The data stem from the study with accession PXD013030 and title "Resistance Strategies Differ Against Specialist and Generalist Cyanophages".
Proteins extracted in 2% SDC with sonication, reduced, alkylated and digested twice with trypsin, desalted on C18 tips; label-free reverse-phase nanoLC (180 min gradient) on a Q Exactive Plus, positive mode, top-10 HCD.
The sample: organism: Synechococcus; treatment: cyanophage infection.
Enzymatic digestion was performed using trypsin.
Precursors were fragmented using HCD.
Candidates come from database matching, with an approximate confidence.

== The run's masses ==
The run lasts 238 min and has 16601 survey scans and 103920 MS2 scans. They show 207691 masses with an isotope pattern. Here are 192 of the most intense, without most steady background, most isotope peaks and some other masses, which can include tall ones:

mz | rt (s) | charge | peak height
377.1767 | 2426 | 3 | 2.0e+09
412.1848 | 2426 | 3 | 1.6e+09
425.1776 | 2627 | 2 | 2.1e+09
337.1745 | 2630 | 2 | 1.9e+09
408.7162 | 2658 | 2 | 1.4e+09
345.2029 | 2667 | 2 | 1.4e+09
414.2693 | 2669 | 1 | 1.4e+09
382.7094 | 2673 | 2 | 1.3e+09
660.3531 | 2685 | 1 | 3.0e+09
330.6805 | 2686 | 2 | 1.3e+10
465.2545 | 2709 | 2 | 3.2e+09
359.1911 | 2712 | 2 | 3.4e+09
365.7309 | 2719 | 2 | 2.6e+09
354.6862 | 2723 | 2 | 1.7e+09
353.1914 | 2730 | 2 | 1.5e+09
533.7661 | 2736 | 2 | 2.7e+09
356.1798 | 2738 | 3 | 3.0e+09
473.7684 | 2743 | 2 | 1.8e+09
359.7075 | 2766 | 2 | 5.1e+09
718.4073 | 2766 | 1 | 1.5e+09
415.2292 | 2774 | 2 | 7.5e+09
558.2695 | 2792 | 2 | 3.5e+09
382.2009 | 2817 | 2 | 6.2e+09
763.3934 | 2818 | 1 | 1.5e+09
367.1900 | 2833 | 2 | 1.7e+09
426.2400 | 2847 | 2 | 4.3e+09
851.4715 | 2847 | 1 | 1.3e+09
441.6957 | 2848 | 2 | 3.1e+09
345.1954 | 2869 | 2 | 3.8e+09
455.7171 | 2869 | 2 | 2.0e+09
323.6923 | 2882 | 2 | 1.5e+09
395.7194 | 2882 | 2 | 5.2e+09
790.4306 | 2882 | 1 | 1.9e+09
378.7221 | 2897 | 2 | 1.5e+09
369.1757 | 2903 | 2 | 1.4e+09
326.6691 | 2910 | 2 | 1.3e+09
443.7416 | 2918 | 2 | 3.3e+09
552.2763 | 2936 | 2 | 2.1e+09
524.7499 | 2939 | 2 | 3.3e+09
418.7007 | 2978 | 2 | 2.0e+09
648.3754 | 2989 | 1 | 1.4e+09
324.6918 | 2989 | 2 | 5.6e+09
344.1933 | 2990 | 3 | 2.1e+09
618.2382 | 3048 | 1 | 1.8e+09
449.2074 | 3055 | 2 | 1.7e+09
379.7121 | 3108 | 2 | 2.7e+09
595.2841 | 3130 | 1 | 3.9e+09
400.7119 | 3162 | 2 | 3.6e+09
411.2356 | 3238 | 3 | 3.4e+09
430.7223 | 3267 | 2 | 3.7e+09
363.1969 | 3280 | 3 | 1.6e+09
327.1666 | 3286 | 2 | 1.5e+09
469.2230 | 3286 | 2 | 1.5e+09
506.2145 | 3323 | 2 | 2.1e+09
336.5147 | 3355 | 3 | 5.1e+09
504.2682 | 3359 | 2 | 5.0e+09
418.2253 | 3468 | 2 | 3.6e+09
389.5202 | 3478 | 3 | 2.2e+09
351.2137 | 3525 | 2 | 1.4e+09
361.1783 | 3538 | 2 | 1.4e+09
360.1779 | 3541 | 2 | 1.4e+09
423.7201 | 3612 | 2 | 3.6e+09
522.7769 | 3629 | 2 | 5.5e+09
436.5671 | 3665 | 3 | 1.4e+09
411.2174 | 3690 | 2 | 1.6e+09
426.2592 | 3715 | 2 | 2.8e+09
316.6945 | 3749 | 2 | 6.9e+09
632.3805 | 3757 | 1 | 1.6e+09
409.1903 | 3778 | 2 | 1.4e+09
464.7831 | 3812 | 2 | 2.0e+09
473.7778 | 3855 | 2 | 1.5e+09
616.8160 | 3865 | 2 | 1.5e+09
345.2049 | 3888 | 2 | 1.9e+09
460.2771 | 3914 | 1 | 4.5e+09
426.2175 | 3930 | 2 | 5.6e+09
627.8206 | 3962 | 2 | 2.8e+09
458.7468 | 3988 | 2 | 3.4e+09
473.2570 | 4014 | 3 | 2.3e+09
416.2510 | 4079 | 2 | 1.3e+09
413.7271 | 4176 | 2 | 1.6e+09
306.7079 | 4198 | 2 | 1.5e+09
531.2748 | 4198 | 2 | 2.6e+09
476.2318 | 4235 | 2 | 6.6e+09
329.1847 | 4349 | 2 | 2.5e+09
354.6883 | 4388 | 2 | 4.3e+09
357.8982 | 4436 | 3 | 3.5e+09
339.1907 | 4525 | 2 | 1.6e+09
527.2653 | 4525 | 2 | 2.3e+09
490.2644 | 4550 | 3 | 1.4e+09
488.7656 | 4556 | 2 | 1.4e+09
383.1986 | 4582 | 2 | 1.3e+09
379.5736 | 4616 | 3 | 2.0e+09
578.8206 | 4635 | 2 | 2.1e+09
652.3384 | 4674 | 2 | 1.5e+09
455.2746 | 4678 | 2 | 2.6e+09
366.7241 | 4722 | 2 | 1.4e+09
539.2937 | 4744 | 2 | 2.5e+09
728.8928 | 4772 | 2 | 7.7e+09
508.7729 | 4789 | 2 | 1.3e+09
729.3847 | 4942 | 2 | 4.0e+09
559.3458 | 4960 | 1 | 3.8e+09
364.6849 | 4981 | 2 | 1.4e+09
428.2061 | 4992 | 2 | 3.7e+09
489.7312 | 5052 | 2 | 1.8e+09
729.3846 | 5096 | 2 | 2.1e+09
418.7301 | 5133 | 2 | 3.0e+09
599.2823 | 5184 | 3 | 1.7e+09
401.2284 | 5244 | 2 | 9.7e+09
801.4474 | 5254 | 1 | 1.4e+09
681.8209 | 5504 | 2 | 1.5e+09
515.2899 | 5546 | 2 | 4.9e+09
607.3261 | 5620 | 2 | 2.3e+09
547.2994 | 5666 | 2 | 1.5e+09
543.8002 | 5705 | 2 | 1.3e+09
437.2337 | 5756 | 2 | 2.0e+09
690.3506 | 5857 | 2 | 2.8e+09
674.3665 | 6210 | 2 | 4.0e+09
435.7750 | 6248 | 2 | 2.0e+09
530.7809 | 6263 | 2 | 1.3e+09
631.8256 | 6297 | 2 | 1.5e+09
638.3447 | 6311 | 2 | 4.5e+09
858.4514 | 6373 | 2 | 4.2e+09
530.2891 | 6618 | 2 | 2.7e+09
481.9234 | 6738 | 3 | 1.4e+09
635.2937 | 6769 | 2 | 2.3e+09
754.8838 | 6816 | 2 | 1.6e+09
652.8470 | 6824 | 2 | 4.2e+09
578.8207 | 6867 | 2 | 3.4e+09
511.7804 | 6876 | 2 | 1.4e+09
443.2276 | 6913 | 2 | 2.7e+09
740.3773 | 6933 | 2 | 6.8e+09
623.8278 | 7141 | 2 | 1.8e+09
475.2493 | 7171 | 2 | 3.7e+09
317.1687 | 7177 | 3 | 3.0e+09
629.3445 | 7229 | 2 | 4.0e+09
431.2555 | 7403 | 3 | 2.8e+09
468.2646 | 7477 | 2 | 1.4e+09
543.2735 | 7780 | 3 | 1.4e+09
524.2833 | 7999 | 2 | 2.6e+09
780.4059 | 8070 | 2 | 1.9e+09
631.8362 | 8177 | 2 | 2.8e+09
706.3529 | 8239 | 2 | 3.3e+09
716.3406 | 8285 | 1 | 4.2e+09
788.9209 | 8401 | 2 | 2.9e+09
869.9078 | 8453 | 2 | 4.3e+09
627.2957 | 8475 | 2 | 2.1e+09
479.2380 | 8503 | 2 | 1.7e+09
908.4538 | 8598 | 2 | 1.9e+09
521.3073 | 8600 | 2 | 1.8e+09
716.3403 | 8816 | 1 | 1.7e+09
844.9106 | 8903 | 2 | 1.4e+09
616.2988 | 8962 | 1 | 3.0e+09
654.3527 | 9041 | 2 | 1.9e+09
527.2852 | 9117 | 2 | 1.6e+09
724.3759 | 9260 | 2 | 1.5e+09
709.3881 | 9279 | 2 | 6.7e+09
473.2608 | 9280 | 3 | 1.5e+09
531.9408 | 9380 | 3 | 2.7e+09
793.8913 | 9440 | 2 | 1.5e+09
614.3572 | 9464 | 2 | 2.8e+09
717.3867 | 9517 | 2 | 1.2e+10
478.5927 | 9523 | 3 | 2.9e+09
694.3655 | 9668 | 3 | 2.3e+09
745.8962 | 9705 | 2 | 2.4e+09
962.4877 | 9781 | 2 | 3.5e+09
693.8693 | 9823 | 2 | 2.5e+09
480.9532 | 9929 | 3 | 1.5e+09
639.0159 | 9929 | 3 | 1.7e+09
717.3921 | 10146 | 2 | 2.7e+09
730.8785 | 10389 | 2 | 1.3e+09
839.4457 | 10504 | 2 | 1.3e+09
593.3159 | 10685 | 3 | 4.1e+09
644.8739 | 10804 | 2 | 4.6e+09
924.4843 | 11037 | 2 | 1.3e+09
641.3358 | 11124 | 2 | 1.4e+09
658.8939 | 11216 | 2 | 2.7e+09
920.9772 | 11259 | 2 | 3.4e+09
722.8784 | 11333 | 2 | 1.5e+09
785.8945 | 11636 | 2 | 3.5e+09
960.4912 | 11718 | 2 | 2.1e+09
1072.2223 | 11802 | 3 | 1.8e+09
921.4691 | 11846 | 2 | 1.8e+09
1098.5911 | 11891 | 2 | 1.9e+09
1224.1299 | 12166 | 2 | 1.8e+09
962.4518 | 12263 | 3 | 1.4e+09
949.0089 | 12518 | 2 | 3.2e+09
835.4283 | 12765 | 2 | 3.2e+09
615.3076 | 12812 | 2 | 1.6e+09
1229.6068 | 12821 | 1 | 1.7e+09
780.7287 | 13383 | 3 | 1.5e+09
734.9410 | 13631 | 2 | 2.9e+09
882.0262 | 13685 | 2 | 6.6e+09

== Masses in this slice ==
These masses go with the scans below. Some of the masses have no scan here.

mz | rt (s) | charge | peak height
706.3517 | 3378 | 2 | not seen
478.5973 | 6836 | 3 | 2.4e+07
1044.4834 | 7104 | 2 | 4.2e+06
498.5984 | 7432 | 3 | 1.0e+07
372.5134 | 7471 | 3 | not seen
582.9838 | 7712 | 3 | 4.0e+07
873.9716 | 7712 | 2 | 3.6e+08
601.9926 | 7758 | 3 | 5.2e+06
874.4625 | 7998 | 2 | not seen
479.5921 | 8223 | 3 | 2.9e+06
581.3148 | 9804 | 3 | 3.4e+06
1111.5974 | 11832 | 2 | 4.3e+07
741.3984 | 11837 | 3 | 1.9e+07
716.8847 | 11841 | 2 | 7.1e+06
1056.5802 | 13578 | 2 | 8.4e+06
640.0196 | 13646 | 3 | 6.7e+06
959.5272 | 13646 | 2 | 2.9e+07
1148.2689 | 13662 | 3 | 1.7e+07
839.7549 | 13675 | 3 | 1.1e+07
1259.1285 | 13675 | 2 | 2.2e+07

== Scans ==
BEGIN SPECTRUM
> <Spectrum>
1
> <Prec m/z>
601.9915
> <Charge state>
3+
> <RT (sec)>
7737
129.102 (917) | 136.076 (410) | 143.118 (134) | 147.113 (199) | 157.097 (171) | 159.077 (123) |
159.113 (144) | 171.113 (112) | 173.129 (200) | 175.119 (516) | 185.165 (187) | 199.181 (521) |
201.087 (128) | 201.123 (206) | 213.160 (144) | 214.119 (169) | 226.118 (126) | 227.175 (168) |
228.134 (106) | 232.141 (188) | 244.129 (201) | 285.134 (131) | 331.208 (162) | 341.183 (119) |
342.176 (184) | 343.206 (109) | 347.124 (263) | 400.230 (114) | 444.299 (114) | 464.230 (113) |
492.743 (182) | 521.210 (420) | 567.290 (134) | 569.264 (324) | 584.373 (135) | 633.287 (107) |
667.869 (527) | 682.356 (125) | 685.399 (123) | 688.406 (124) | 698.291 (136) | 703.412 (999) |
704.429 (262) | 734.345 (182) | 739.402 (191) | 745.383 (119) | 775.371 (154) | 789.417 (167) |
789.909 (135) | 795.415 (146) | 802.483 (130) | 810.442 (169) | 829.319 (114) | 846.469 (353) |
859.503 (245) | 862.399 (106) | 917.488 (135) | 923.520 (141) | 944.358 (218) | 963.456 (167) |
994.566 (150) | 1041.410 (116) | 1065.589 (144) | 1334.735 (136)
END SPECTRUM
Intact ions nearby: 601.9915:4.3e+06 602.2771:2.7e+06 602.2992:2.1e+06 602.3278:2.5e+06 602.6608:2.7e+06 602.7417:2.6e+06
Ions assigned: 175.119 is y1, 232.141 is y2, 331.208 is y3, 444.299 is y4, 703.412 is y7, 802.483 is y8, 859.503 is y9, 157.097 is b1, 214.119 is b2, 342.176 is b3, 685.399 is y7-H2O, 343.206 is y7-H2O 2+, 569.264 is b6-H2O, 682.356 is b7-H2O, 129.102 is a1
Peptide: [Carbamidomethyl]-VGQSGTLSGTGVTGTLVGR
Estimated confidence: probable

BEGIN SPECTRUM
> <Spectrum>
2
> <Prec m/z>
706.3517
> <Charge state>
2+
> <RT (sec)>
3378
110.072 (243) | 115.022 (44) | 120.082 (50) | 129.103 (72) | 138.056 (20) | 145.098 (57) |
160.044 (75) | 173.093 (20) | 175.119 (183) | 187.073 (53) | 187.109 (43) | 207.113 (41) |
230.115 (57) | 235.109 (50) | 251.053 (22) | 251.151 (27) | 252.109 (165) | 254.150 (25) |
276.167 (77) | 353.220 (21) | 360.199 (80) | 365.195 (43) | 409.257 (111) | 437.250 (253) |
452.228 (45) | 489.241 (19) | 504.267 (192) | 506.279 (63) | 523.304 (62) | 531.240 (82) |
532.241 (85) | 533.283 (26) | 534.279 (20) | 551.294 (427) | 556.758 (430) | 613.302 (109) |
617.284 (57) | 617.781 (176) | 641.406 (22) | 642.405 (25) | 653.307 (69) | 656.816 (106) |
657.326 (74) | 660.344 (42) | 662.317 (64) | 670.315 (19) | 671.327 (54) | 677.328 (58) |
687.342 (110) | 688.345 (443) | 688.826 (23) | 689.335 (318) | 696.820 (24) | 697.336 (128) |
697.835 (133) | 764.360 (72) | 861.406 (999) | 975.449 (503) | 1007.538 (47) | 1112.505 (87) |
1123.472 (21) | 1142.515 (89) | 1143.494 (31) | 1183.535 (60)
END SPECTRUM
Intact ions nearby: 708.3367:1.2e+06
Ions assigned: 175.119 is y1, 360.199 is y3, 489.241 is y4, 677.328 is y6, 764.360 is y7, 861.406 is y8, 975.449 is y9, 1112.505 is y10, 556.758 is y10 2+, 613.302 is y11 2+, 656.816 is y12 2+, 187.109 is b2, 437.250 is b4, 551.294 is b5, 533.283 is b5-H2O, 409.257 is a4, 697.835 is prec-NH3 2+, 187.073 is internal-EG, 251.151 is internal-IH, 252.109 is internal-HN, 365.195 is internal-IHN, 452.228 is internal-SIHN, 110.072 is Imm-H
Peptide: VSIHNPSSTEGQR
Estimated confidence: confident

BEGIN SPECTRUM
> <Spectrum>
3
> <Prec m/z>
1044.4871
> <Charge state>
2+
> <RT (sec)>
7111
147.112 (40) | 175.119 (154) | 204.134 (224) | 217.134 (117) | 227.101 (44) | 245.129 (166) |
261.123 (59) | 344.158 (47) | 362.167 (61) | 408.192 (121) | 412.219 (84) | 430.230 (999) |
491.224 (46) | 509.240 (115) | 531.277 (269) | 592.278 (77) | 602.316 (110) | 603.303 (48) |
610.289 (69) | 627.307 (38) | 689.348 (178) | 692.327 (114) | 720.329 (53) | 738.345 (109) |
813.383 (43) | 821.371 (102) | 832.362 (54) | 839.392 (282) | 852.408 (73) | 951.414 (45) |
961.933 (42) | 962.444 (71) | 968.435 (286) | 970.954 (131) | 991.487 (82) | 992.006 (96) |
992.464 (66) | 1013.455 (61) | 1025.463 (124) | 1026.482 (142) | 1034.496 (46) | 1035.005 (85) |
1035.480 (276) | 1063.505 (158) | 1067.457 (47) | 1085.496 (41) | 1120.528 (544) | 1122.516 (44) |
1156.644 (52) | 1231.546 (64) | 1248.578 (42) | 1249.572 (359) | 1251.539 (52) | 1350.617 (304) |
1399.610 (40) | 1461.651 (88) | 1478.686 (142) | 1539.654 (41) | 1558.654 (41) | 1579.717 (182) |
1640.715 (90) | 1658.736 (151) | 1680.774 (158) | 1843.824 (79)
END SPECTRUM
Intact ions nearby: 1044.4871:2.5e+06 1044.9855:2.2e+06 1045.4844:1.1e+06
Ions assigned: -
Peptide: no confident match

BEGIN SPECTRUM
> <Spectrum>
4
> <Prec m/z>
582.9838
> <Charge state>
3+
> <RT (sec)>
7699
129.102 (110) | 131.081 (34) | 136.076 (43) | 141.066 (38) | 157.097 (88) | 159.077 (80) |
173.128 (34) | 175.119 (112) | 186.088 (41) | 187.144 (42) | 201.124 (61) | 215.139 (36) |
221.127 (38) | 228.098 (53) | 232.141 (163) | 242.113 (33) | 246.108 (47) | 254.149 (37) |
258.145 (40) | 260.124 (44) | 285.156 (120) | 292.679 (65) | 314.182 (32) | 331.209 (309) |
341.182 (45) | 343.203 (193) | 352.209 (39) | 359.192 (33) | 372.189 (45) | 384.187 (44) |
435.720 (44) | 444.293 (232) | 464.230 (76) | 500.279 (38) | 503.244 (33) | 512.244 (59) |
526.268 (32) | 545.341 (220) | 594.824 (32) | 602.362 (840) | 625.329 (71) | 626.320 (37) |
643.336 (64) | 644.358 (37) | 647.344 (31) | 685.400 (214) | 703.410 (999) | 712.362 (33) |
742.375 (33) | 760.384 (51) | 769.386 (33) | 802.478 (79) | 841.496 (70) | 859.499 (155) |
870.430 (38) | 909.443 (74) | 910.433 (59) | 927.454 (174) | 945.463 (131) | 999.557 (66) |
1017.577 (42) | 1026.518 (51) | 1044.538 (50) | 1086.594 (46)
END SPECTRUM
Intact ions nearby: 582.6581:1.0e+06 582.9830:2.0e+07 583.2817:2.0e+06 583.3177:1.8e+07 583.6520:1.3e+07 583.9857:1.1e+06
Relative to scan 1, this peptide measures about 57.02 Da lighter. The peaks in common include that scan's y1, y2, y3, y4, y7, y8 and y9. Shifted by that mass: that scan's b2 to 157.097, b3 to 285.156.
Ions assigned: 175.119 is y1, 232.141 is y2, 331.209 is y3, 444.293 is y4, 545.341 is y5, 602.362 is y6, 703.410 is y7, 352.209 is y7 2+, 802.478 is y8, 859.499 is y9, 1017.577 is y11, 157.097 is b2, 285.156 is b3, 372.189 is b4, 643.336 is b7, 945.463 is b11, 1044.538 is b12, 314.182 is y3-NH3, 292.679 is y6-H2O 2+, 685.400 is y7-H2O, 343.203 is y7-H2O 2+, 841.496 is y9-H2O, 999.557 is y11-H2O, 500.279 is y11-H2O 2+, 1086.594 is y12-H2O, 512.244 is b6-H2O, 625.329 is b7-H2O, 626.320 is b7-NH3, 712.362 is b8-H2O, 769.386 is b9-H2O, 870.430 is b10-H2O, 927.454 is b11-H2O, 1026.518 is b12-H2O, 129.102 is a2, 131.081 is internal-GT-CO, 141.066 is internal-GT-H2O, 159.077 is internal-GT, 173.128 is internal-LS-CO, 186.088 is internal-GQ, 187.144 is internal-TL-CO, 201.124 is internal-LS, 215.139 is internal-TL, 228.098 is internal-SGT-H2O, 242.113 is internal-TGT-H2O, 246.108 is internal-SGT, 258.145 is internal-LSG, 260.124 is internal-TGT, 359.192 is internal-SGTL
Peptide: VGQSGTLSGTGVTGTLVGR
Estimated confidence: confident

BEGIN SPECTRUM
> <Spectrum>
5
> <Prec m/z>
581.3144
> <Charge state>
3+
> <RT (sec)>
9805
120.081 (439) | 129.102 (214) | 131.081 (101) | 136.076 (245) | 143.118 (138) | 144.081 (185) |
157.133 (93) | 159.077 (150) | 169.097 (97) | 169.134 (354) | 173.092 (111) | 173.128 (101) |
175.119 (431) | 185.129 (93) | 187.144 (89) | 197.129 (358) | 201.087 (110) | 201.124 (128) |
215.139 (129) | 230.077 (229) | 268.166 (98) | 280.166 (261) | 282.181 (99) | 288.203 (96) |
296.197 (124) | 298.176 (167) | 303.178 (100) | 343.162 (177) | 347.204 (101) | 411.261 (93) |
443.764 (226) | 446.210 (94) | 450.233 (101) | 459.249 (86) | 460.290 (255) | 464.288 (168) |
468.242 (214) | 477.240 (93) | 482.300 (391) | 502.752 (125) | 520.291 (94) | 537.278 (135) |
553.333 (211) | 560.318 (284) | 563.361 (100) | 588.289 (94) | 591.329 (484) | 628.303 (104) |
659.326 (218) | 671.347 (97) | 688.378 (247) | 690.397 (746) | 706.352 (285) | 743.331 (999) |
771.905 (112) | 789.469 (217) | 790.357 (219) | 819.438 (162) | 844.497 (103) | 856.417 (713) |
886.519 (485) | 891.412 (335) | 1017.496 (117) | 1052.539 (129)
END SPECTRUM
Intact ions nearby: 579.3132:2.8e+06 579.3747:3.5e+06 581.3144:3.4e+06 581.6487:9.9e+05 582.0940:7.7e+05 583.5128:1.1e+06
Ions assigned: 175.119 is y1, 347.204 is y3, 460.290 is y4, 591.329 is y5, 690.397 is y6, 789.469 is y7, 886.519 is y8, 443.764 is y8 2+, 628.303 is b6, 743.331 is b7, 856.417 is b8, 477.240 is b9 2+, 1052.539 is b10, 296.197 is internal-PVV
Peptide: LRDAGDDLPVVMLTAR
Estimated confidence: confident

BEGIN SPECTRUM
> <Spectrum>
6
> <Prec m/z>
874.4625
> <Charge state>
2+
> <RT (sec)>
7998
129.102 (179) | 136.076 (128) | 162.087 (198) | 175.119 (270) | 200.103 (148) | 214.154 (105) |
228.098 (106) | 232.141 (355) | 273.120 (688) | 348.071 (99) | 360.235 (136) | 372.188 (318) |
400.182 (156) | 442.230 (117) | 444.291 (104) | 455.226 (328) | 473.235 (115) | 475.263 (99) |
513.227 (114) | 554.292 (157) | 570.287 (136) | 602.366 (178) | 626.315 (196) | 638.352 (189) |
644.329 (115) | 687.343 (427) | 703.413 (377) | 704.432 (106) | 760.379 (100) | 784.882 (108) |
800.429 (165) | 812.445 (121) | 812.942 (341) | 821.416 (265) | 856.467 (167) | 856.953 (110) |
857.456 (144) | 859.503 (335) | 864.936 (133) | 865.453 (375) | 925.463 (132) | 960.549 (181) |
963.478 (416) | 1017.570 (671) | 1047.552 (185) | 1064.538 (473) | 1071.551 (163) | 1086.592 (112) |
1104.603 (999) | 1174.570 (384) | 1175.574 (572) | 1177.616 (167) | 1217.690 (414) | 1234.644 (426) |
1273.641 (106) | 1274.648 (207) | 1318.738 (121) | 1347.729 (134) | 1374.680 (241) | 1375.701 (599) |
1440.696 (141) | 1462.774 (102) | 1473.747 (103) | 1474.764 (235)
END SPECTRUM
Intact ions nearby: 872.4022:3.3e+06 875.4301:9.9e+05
Against scan 4, the neutral mass is about 0.98 Da heavier. Shared peaks include scan 4's y1, y2, y4, y6, y7, y9 and y11. Shifted by that mass: scan 4's b7 to 644.329.
Ions assigned: 175.119 is y1, 232.141 is y2, 444.291 is y4, 602.366 is y6, 703.413 is y7, 859.503 is y9, 960.549 is y10, 1017.570 is y11, 1104.603 is y12, 1217.690 is y13, 1318.738 is y14, 1462.774 is y16, 644.329 is b7, 1086.592 is y12-H2O, 513.227 is b6-H2O, 626.315 is b7-H2O, 129.102 is a2, 865.453 is prec-H2O 2+
Peptide: VGQ[Deamidated]SGTLSGTGVTGTLVGR
Estimated confidence: probable

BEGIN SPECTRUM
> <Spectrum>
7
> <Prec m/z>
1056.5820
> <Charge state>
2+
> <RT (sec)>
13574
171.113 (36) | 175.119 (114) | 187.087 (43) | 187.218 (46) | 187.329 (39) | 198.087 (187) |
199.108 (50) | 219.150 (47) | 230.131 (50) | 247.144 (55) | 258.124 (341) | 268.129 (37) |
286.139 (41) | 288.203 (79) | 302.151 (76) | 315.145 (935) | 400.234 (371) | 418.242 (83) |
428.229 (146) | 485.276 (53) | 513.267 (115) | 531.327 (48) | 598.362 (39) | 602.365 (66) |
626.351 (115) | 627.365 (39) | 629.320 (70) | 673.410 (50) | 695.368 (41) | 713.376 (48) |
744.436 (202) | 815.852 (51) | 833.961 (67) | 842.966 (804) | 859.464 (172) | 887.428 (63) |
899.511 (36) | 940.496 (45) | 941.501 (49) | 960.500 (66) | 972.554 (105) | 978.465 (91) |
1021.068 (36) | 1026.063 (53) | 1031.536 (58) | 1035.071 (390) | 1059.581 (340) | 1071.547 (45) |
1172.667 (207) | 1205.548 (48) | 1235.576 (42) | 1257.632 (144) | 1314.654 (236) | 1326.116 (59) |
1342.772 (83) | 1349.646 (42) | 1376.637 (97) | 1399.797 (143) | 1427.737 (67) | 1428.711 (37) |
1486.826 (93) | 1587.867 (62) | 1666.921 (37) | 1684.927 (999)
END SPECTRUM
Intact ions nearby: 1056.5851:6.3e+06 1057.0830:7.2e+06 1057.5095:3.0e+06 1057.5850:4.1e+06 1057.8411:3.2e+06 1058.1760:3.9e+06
Ions assigned: 175.119 is y1, 418.242 is y4, 531.327 is y5, 602.365 is y6, 744.436 is y8, 859.464 is y9, 972.554 is y10, 1059.581 is y11, 1172.667 is y12, 1342.772 is y14, 1399.797 is y15, 1486.826 is y16, 1587.867 is y17, 1684.927 is y18, 842.966 is y18 2+, 899.511 is y19 2+, 1021.068 is y21 2+, 258.124 is b2, 315.145 is b3, 428.229 is b4, 940.496 is b10, 400.234 is y4-H2O, 1666.921 is y18-H2O, 833.961 is y18-H2O 2+, 230.131 is a2, 171.113 is internal-GI, 199.108 is internal-PT, 268.129 is internal-PTS-H2O, 286.139 is internal-PTS, 513.267 is internal-PTSGGL, 941.501 is b10 isotope
Peptide: AWGIPTSGGLLSIDAAALSGVR
Estimated confidence: confident

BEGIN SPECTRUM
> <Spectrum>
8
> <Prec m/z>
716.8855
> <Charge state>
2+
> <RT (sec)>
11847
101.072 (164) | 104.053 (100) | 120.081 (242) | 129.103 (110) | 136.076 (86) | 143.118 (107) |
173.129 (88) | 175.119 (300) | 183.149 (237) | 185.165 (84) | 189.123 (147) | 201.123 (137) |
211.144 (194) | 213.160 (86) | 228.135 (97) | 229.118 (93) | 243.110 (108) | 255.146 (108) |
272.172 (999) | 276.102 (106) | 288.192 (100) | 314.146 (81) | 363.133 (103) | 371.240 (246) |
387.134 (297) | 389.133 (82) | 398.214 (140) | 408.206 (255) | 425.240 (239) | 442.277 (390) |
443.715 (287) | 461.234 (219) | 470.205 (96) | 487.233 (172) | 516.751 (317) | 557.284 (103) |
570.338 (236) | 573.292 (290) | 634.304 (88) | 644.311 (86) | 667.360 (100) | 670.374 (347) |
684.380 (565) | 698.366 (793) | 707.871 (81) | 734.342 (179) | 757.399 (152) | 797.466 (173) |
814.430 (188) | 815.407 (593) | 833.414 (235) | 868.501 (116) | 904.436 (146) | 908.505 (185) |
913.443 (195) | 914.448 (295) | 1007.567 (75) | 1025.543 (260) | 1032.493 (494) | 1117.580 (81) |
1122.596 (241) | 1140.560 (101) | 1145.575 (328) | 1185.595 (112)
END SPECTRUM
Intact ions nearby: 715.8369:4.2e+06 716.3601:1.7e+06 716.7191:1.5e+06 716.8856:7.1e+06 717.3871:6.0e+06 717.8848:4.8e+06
Ions assigned: 189.123 is y2, 288.192 is y3, 557.284 is b4, 670.374 is b5, 757.399 is b6, 904.436 is b7, 1032.493 is b8, 516.751 is b8 2+, 1145.575 is b9, 573.292 is b9 2+, 443.715 is b7-H2O 2+, 1117.580 is a9, 363.133 is internal-SM[Oxidation]Q, 101.072 is Imm-Q, 104.053 is Imm-M
Peptide: RVWDLSM[Oxidation]QLVGL
Estimated confidence: confident

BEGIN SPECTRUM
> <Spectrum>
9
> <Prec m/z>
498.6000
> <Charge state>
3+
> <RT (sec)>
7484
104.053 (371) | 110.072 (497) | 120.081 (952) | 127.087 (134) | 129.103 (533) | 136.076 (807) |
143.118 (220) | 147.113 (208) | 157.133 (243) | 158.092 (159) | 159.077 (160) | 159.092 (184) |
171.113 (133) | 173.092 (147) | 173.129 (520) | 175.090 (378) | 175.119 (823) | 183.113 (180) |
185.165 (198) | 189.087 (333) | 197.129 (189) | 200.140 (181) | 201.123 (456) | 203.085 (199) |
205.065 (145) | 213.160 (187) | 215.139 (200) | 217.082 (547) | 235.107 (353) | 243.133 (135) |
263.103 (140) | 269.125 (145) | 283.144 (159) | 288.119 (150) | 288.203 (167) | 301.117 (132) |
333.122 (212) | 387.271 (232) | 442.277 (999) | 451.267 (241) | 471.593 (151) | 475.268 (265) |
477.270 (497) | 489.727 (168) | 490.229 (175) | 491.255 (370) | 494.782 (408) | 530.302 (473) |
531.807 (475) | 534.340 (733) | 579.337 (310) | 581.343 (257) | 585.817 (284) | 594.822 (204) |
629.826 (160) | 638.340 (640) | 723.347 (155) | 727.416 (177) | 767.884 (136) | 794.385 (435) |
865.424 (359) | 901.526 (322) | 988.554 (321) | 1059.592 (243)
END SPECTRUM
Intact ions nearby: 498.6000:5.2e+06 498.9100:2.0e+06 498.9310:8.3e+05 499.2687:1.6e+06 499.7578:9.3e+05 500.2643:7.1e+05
Ions assigned: 175.119 is y1, 442.277 is y4, 579.337 is y5, 475.268 is y8 2+, 531.807 is y9 2+, 581.343 is y10 2+, 205.065 is b2, 333.122 is b3, 158.092 is y1-NH3, 269.125 is b3-CH4SO, 477.270 is prec-CH4SO 3+, 104.053 is Imm-M, 110.072 is Imm-H
Peptide: M[Oxidation]GQVLEQLHPLGR
Estimated confidence: confident

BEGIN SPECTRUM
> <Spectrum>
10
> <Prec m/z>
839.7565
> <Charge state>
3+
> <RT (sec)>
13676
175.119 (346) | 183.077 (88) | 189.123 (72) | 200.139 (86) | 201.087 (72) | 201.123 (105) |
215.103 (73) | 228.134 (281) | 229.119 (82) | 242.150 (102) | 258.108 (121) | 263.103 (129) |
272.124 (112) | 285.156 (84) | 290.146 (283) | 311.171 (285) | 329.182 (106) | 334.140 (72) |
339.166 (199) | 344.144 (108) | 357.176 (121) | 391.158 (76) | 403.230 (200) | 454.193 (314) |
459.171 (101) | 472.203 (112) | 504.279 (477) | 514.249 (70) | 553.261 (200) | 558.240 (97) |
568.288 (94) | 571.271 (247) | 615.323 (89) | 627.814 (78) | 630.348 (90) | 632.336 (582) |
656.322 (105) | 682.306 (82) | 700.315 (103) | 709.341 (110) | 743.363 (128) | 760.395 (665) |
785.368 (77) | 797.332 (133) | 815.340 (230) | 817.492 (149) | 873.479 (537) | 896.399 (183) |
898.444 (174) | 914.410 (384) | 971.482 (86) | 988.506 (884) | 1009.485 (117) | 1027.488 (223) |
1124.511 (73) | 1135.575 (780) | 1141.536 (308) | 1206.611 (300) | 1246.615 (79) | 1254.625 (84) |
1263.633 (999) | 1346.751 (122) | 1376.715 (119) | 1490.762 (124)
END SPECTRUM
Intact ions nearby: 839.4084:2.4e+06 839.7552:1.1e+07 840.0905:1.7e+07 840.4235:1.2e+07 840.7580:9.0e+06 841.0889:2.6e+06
Ions assigned: 175.119 is y1, 290.146 is y2, 403.230 is y3, 504.279 is y4, 632.336 is y5, 760.395 is y6, 873.479 is y7, 988.506 is y8, 1135.575 is y9, 568.288 is y9 2+, 1206.611 is y10, 1263.633 is y11, 1376.715 is y12, 1490.762 is y13, 201.087 is b2, 258.108 is b3, 357.176 is b4, 472.203 is b5, 571.271 is b6, 700.315 is b7, 815.340 is b8, 914.410 is b9, 1027.488 is b10, 1141.536 is b11, 1254.625 is b12, 743.363 is y6-NH3, 971.482 is y8-NH3, 1246.615 is y11-NH3, 183.077 is b2-H2O, 339.166 is b4-H2O, 454.193 is b5-H2O, 553.261 is b6-H2O, 682.306 is b7-H2O, 797.332 is b8-H2O, 896.399 is b9-H2O, 1009.485 is b10-H2O, 1124.511 is b11-NH3, 329.182 is a4, 200.139 is internal-LN-CO, 201.123 is internal-VE-CO, 215.103 is internal-VD, 228.134 is internal-LN, 229.119 is internal-VE, 242.150 is internal-LQ, 263.103 is internal-FD, 272.124 is internal-GVD, 285.156 is internal-NLG, 334.140 is internal-AFD, 344.144 is internal-DVE, 391.158 is internal-GAFD, 459.171 is internal-DVED
Peptide: EAGVDVEDVLNLGAFDLQQTLDR
Estimated confidence: confident

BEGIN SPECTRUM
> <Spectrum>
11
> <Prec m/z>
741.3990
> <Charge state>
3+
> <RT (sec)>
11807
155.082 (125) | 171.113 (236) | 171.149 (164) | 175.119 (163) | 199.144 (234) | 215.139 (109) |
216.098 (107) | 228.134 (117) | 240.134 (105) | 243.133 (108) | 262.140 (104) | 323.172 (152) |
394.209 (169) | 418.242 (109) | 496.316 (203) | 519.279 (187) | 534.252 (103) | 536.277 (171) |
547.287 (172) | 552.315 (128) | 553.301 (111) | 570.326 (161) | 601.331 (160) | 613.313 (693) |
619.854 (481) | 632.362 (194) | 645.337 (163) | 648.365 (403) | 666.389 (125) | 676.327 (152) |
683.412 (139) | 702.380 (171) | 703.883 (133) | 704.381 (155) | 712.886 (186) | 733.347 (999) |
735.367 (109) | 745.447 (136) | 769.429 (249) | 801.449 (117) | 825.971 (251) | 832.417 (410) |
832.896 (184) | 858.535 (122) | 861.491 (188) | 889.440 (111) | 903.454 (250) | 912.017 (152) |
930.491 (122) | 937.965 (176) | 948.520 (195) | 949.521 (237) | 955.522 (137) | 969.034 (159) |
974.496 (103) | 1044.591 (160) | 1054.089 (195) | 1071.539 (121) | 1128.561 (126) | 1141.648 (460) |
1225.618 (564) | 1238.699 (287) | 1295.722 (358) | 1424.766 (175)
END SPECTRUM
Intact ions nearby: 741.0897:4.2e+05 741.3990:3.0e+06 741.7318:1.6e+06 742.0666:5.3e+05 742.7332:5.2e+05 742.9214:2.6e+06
Ions assigned: 175.119 is y1, 418.242 is y4, 547.287 is y5, 676.327 is y6, 733.347 is y7, 832.417 is y8, 903.454 is y9, 974.496 is y10, 1071.539 is y11, 536.277 is y11 2+, 1128.561 is y12, 1225.618 is y13, 613.313 is y13 2+, 199.144 is b2, 496.316 is b5-H2O, 171.149 is a2, 228.134 is internal-AVG, 240.134 is internal-PAA, 323.172 is internal-PGPA, 394.209 is internal-PGPAA
Peptide: VVLTTPWSLPGPAAVGEEATAR
Estimated confidence: confident
Probably co-isolated: IGLNTALLEGPPGELLIEKDK (3+), giving 171.113 is b2, 262.140 is y2, 519.279 is y4, 570.326 is b6, 632.362 is y5, 683.412 is b7, 745.447 is y6, 858.535 is y7, 1044.591 is y9, 1141.648 is y10, 1238.699 is y11, 1295.722 is y12, 1424.766 is y13

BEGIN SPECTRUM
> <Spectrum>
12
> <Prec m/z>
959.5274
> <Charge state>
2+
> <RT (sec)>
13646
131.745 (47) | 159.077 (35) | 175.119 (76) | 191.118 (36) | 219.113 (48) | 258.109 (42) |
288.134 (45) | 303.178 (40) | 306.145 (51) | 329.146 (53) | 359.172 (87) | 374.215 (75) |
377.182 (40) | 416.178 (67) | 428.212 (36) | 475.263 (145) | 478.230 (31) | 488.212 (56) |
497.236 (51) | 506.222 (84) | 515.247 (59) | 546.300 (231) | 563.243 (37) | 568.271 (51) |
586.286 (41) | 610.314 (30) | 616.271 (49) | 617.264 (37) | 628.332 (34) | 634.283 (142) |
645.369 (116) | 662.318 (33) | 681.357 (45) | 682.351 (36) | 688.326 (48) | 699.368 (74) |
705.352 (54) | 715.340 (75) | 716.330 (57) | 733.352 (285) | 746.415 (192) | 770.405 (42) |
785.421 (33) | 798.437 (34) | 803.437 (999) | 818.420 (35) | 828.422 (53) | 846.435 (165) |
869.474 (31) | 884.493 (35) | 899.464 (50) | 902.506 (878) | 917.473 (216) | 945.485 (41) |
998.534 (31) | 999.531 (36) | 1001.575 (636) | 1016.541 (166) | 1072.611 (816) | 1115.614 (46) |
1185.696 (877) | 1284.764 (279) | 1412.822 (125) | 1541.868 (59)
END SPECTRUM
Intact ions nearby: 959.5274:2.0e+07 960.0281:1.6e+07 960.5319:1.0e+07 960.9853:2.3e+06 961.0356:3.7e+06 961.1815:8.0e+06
Ions assigned: 175.119 is y1, 303.178 is y2, 374.215 is y3, 475.263 is y4, 546.300 is y5, 645.369 is y6, 746.415 is y7, 803.437 is y8, 902.506 is y9, 1001.575 is y10, 1072.611 is y11, 1185.696 is y12, 1284.764 is y13, 1412.822 is y14, 1541.868 is y15, 219.113 is b2, 306.145 is b3, 377.182 is b4, 506.222 is b5, 634.283 is b6, 733.352 is b7, 846.435 is b8, 917.473 is b9, 1016.541 is b10, 1115.614 is b11, 785.421 is y8-H2O, 884.493 is y9-H2O, 798.437 is y16-NH3 2+, 288.134 is b3-H2O, 359.172 is b4-H2O, 488.212 is b5-H2O, 616.271 is b6-H2O, 715.340 is b7-H2O, 716.330 is b7-NH3, 828.422 is b8-H2O, 899.464 is b9-H2O, 998.534 is b10-H2O, 191.118 is a2, 478.230 is a5, 705.352 is a7, 159.077 is internal-SA, 258.109 is internal-EQ, 329.146 is internal-AEQ, 416.178 is internal-SAEQ, 428.212 is internal-AEQV, 999.531 is b10-H2O isotope
Peptide: AFSAEQVLAVVGTVATAQR
Estimated confidence: confident

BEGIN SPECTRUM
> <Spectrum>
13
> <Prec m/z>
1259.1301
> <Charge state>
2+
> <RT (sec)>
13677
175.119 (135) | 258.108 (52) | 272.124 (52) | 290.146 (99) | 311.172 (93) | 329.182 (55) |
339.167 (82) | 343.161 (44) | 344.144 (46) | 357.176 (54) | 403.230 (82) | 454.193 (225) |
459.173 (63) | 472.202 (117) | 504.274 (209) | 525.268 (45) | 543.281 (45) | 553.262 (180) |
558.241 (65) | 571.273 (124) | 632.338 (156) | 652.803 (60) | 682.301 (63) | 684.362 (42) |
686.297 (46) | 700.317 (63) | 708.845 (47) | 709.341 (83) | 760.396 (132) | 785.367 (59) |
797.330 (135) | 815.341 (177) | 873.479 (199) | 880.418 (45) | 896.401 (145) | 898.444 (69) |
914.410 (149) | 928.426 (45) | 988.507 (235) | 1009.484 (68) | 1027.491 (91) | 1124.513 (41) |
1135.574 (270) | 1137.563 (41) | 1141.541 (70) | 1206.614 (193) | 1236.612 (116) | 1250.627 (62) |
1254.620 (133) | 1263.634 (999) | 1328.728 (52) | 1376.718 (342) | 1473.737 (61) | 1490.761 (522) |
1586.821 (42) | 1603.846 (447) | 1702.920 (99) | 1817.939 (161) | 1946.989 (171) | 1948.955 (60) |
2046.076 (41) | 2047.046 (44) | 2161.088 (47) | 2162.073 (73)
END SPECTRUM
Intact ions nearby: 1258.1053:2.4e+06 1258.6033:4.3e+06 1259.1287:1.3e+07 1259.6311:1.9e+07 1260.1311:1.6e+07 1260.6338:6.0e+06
The same neutral mass as scan 10, in a different charge state and at about the same time. Shared peaks include that scan's y6, y7, y8, y9, y10, y11, y12 and y13.
Ions assigned: 175.119 is y1, 290.146 is y2, 403.230 is y3, 504.274 is y4, 632.338 is y5, 760.396 is y6, 873.479 is y7, 988.507 is y8, 1135.574 is y9, 1206.614 is y10, 1263.634 is y11, 1376.718 is y12, 1490.761 is y13, 1603.846 is y14, 1702.920 is y15, 1817.939 is y16, 1946.989 is y17, 2161.088 is y19, 258.108 is b3, 357.176 is b4, 472.202 is b5, 571.273 is b6, 700.317 is b7, 815.341 is b8, 914.410 is b9, 1027.491 is b10, 1141.541 is b11, 1254.620 is b12, 1473.737 is y13-NH3, 1586.821 is y14-NH3, 339.167 is b4-H2O, 454.193 is b5-H2O, 553.262 is b6-H2O, 682.301 is b7-H2O, 797.330 is b8-H2O, 896.401 is b9-H2O, 1009.484 is b10-H2O, 1124.513 is b11-NH3, 1236.612 is b12-H2O, 329.182 is a4, 543.281 is a6, 272.124 is internal-GVD, 343.161 is internal-AGVD, 344.144 is internal-DVE, 459.173 is internal-DVED, 2162.073 is y19 isotope
Peptide: EAGVDVEDVLNLGAFDLQQTLDR
Estimated confidence: confident

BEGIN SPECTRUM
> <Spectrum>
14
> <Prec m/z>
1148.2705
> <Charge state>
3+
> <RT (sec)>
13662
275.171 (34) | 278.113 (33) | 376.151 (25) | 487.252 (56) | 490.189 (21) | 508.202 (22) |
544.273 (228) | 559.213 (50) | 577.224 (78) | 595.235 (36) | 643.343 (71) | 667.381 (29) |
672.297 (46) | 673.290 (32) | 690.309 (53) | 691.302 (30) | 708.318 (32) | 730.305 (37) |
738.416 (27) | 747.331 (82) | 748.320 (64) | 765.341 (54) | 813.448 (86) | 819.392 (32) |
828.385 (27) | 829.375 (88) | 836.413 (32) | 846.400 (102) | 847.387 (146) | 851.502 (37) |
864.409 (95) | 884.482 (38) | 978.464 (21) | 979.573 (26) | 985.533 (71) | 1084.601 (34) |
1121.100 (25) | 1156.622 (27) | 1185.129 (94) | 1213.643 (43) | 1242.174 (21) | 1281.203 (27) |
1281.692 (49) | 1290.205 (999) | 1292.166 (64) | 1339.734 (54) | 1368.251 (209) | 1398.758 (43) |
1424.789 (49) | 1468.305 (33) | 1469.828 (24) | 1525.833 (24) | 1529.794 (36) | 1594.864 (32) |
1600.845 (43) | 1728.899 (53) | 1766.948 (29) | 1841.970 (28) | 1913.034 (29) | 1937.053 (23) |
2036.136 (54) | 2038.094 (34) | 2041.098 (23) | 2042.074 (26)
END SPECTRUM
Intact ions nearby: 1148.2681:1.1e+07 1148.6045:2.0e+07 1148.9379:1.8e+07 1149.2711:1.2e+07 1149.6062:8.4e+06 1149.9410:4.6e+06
Ions assigned: 275.171 is y3, 487.252 is y5, 544.273 is y6, 643.343 is y7, 813.448 is y9, 884.482 is y10, 985.533 is y11, 1084.601 is y12, 1213.643 is y13, 1398.758 is y14, 1529.794 is y15, 1600.845 is y16, 1728.899 is y17, 1841.970 is y18, 1913.034 is y19, 2041.098 is y20, 1121.100 is y22 2+, 1156.622 is y23 2+, 1185.129 is y24 2+, 1290.205 is y26 2+, 1339.734 is y27 2+, 1368.251 is y28 2+, 1424.789 is y29 2+, 1468.305 is y30 2+, 508.202 is b4, 595.235 is b5, 708.318 is b6, 765.341 is b7, 864.409 is b8, 738.416 is y8-H2O, 1281.203 is y26-H2O 2+, 1281.692 is y26-NH3 2+, 376.151 is b3-H2O, 490.189 is b4-H2O, 577.224 is b5-H2O, 690.309 is b6-H2O, 691.302 is b6-NH3, 747.331 is b7-H2O, 748.320 is b7-NH3, 846.400 is b8-H2O, 847.387 is b8-NH3, 836.413 is a8, 278.113 is internal-YN
Peptide: ETYNSLGVPIGATVQAIQAMK[Carbamidomethyl]EVTAGLVGPDAGK
Estimated confidence: probable

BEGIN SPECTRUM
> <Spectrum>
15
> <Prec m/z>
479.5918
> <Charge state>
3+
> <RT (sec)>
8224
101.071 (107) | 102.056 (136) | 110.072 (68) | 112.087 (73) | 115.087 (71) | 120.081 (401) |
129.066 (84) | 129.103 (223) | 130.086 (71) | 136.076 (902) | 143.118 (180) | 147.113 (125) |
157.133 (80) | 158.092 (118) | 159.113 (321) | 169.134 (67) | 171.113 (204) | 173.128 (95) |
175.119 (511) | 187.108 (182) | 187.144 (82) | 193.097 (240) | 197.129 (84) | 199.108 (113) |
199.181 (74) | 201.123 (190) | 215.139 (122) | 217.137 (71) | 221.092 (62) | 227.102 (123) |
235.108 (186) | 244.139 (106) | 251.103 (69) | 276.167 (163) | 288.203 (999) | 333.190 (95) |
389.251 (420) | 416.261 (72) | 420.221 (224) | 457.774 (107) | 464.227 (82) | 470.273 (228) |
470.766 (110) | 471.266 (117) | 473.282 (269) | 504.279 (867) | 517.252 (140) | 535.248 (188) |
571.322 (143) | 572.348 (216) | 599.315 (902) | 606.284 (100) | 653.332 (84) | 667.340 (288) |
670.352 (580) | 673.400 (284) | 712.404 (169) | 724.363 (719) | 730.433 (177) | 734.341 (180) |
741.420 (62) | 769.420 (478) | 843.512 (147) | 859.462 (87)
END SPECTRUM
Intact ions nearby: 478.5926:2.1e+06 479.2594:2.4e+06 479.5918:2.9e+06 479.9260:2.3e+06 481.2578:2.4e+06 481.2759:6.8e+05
Ions assigned: 175.119 is y1, 276.167 is y2, 389.251 is y3, 504.279 is y4, 667.340 is y5, 724.363 is y6, 470.273 is b4, 599.315 is b5, 712.404 is b6, 769.420 is b7, 158.092 is y1-NH3, 571.322 is a5, 143.118 is internal-LG-CO, 171.113 is internal-LG, 187.144 is internal-LT-CO, 193.097 is internal-GY-CO, 197.129 is internal-LT-H2O, 215.139 is internal-LT, 221.092 is internal-GY, 102.056 is Imm-E, 112.087 is Imm-R-NH3, 136.076 is Imm-Y
Peptide: ARLEELGYDLTR at M+1
Estimated confidence: confident

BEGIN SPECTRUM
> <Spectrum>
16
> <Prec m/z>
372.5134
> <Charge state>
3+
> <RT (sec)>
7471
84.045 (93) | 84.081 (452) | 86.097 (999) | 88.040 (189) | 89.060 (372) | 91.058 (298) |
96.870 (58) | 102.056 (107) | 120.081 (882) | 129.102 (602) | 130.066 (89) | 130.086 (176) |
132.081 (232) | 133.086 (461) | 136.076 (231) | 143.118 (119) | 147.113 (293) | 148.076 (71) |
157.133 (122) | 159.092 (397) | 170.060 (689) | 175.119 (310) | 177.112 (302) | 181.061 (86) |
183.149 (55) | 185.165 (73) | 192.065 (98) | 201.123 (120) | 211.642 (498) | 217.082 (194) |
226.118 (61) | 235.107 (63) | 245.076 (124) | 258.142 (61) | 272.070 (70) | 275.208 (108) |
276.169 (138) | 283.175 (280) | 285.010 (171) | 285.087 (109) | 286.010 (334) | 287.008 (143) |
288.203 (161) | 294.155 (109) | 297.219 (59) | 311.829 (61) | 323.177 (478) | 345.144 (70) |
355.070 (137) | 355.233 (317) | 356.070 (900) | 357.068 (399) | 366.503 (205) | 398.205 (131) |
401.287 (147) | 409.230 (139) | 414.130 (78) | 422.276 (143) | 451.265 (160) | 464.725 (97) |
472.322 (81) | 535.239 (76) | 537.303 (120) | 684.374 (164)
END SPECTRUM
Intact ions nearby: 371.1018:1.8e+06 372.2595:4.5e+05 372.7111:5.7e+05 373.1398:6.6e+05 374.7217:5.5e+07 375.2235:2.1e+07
Ions assigned: 147.113 is y1, 275.208 is y2, 422.276 is y3, 211.642 is y3 2+, 537.303 is y4, 684.374 is y5, 464.725 is y7 2+, 129.102 is y1-H2O, 130.086 is y1-NH3, 398.205 is y6-H2O 2+, 366.503 is prec-NH3 3+, 84.045 is Imm-E-H2O, 84.081 is Imm-K-NH3, 88.040 is Imm-D, 102.056 is Imm-E, 120.081 is Imm-F, 159.092 is Imm-W
Peptide: WDEFDFKK at M+1
Estimated confidence: confident

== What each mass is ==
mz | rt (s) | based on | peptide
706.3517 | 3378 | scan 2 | VSIHNPSSTEGQR
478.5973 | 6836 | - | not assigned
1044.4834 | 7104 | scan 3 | not assigned
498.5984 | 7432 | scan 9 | M[Oxidation]GQVLEQLHPLGR
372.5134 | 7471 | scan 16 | WDEFDFKK at M+1
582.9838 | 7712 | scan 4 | VGQSGTLSGTGVTGTLVGR
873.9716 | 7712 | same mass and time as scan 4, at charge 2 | VGQSGTLSGTGVTGTLVGR
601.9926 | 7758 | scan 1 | [Carbamidomethyl]-VGQSGTLSGTGVTGTLVGR
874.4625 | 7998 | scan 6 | VGQ[Deamidated]SGTLSGTGVTGTLVGR
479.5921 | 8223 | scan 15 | ARLEELGYDLTR at M+1
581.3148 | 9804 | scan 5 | LRDAGDDLPVVMLTAR
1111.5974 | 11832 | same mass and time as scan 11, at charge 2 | VVLTTPWSLPGPAAVGEEATAR
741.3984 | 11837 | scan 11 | VVLTTPWSLPGPAAVGEEATAR
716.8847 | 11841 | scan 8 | RVWDLSM[Oxidation]QLVGL
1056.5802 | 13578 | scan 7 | AWGIPTSGGLLSIDAAALSGVR
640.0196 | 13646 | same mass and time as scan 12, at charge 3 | AFSAEQVLAVVGTVATAQR
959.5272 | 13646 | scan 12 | AFSAEQVLAVVGTVATAQR
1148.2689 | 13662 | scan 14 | ETYNSLGVPIGATVQAIQAMK[Carbamidomethyl]EVTAGLVGPDAGK
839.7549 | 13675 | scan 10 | EAGVDVEDVLNLGAFDLQQTLDR
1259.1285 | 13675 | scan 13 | EAGVDVEDVLNLGAFDLQQTLDR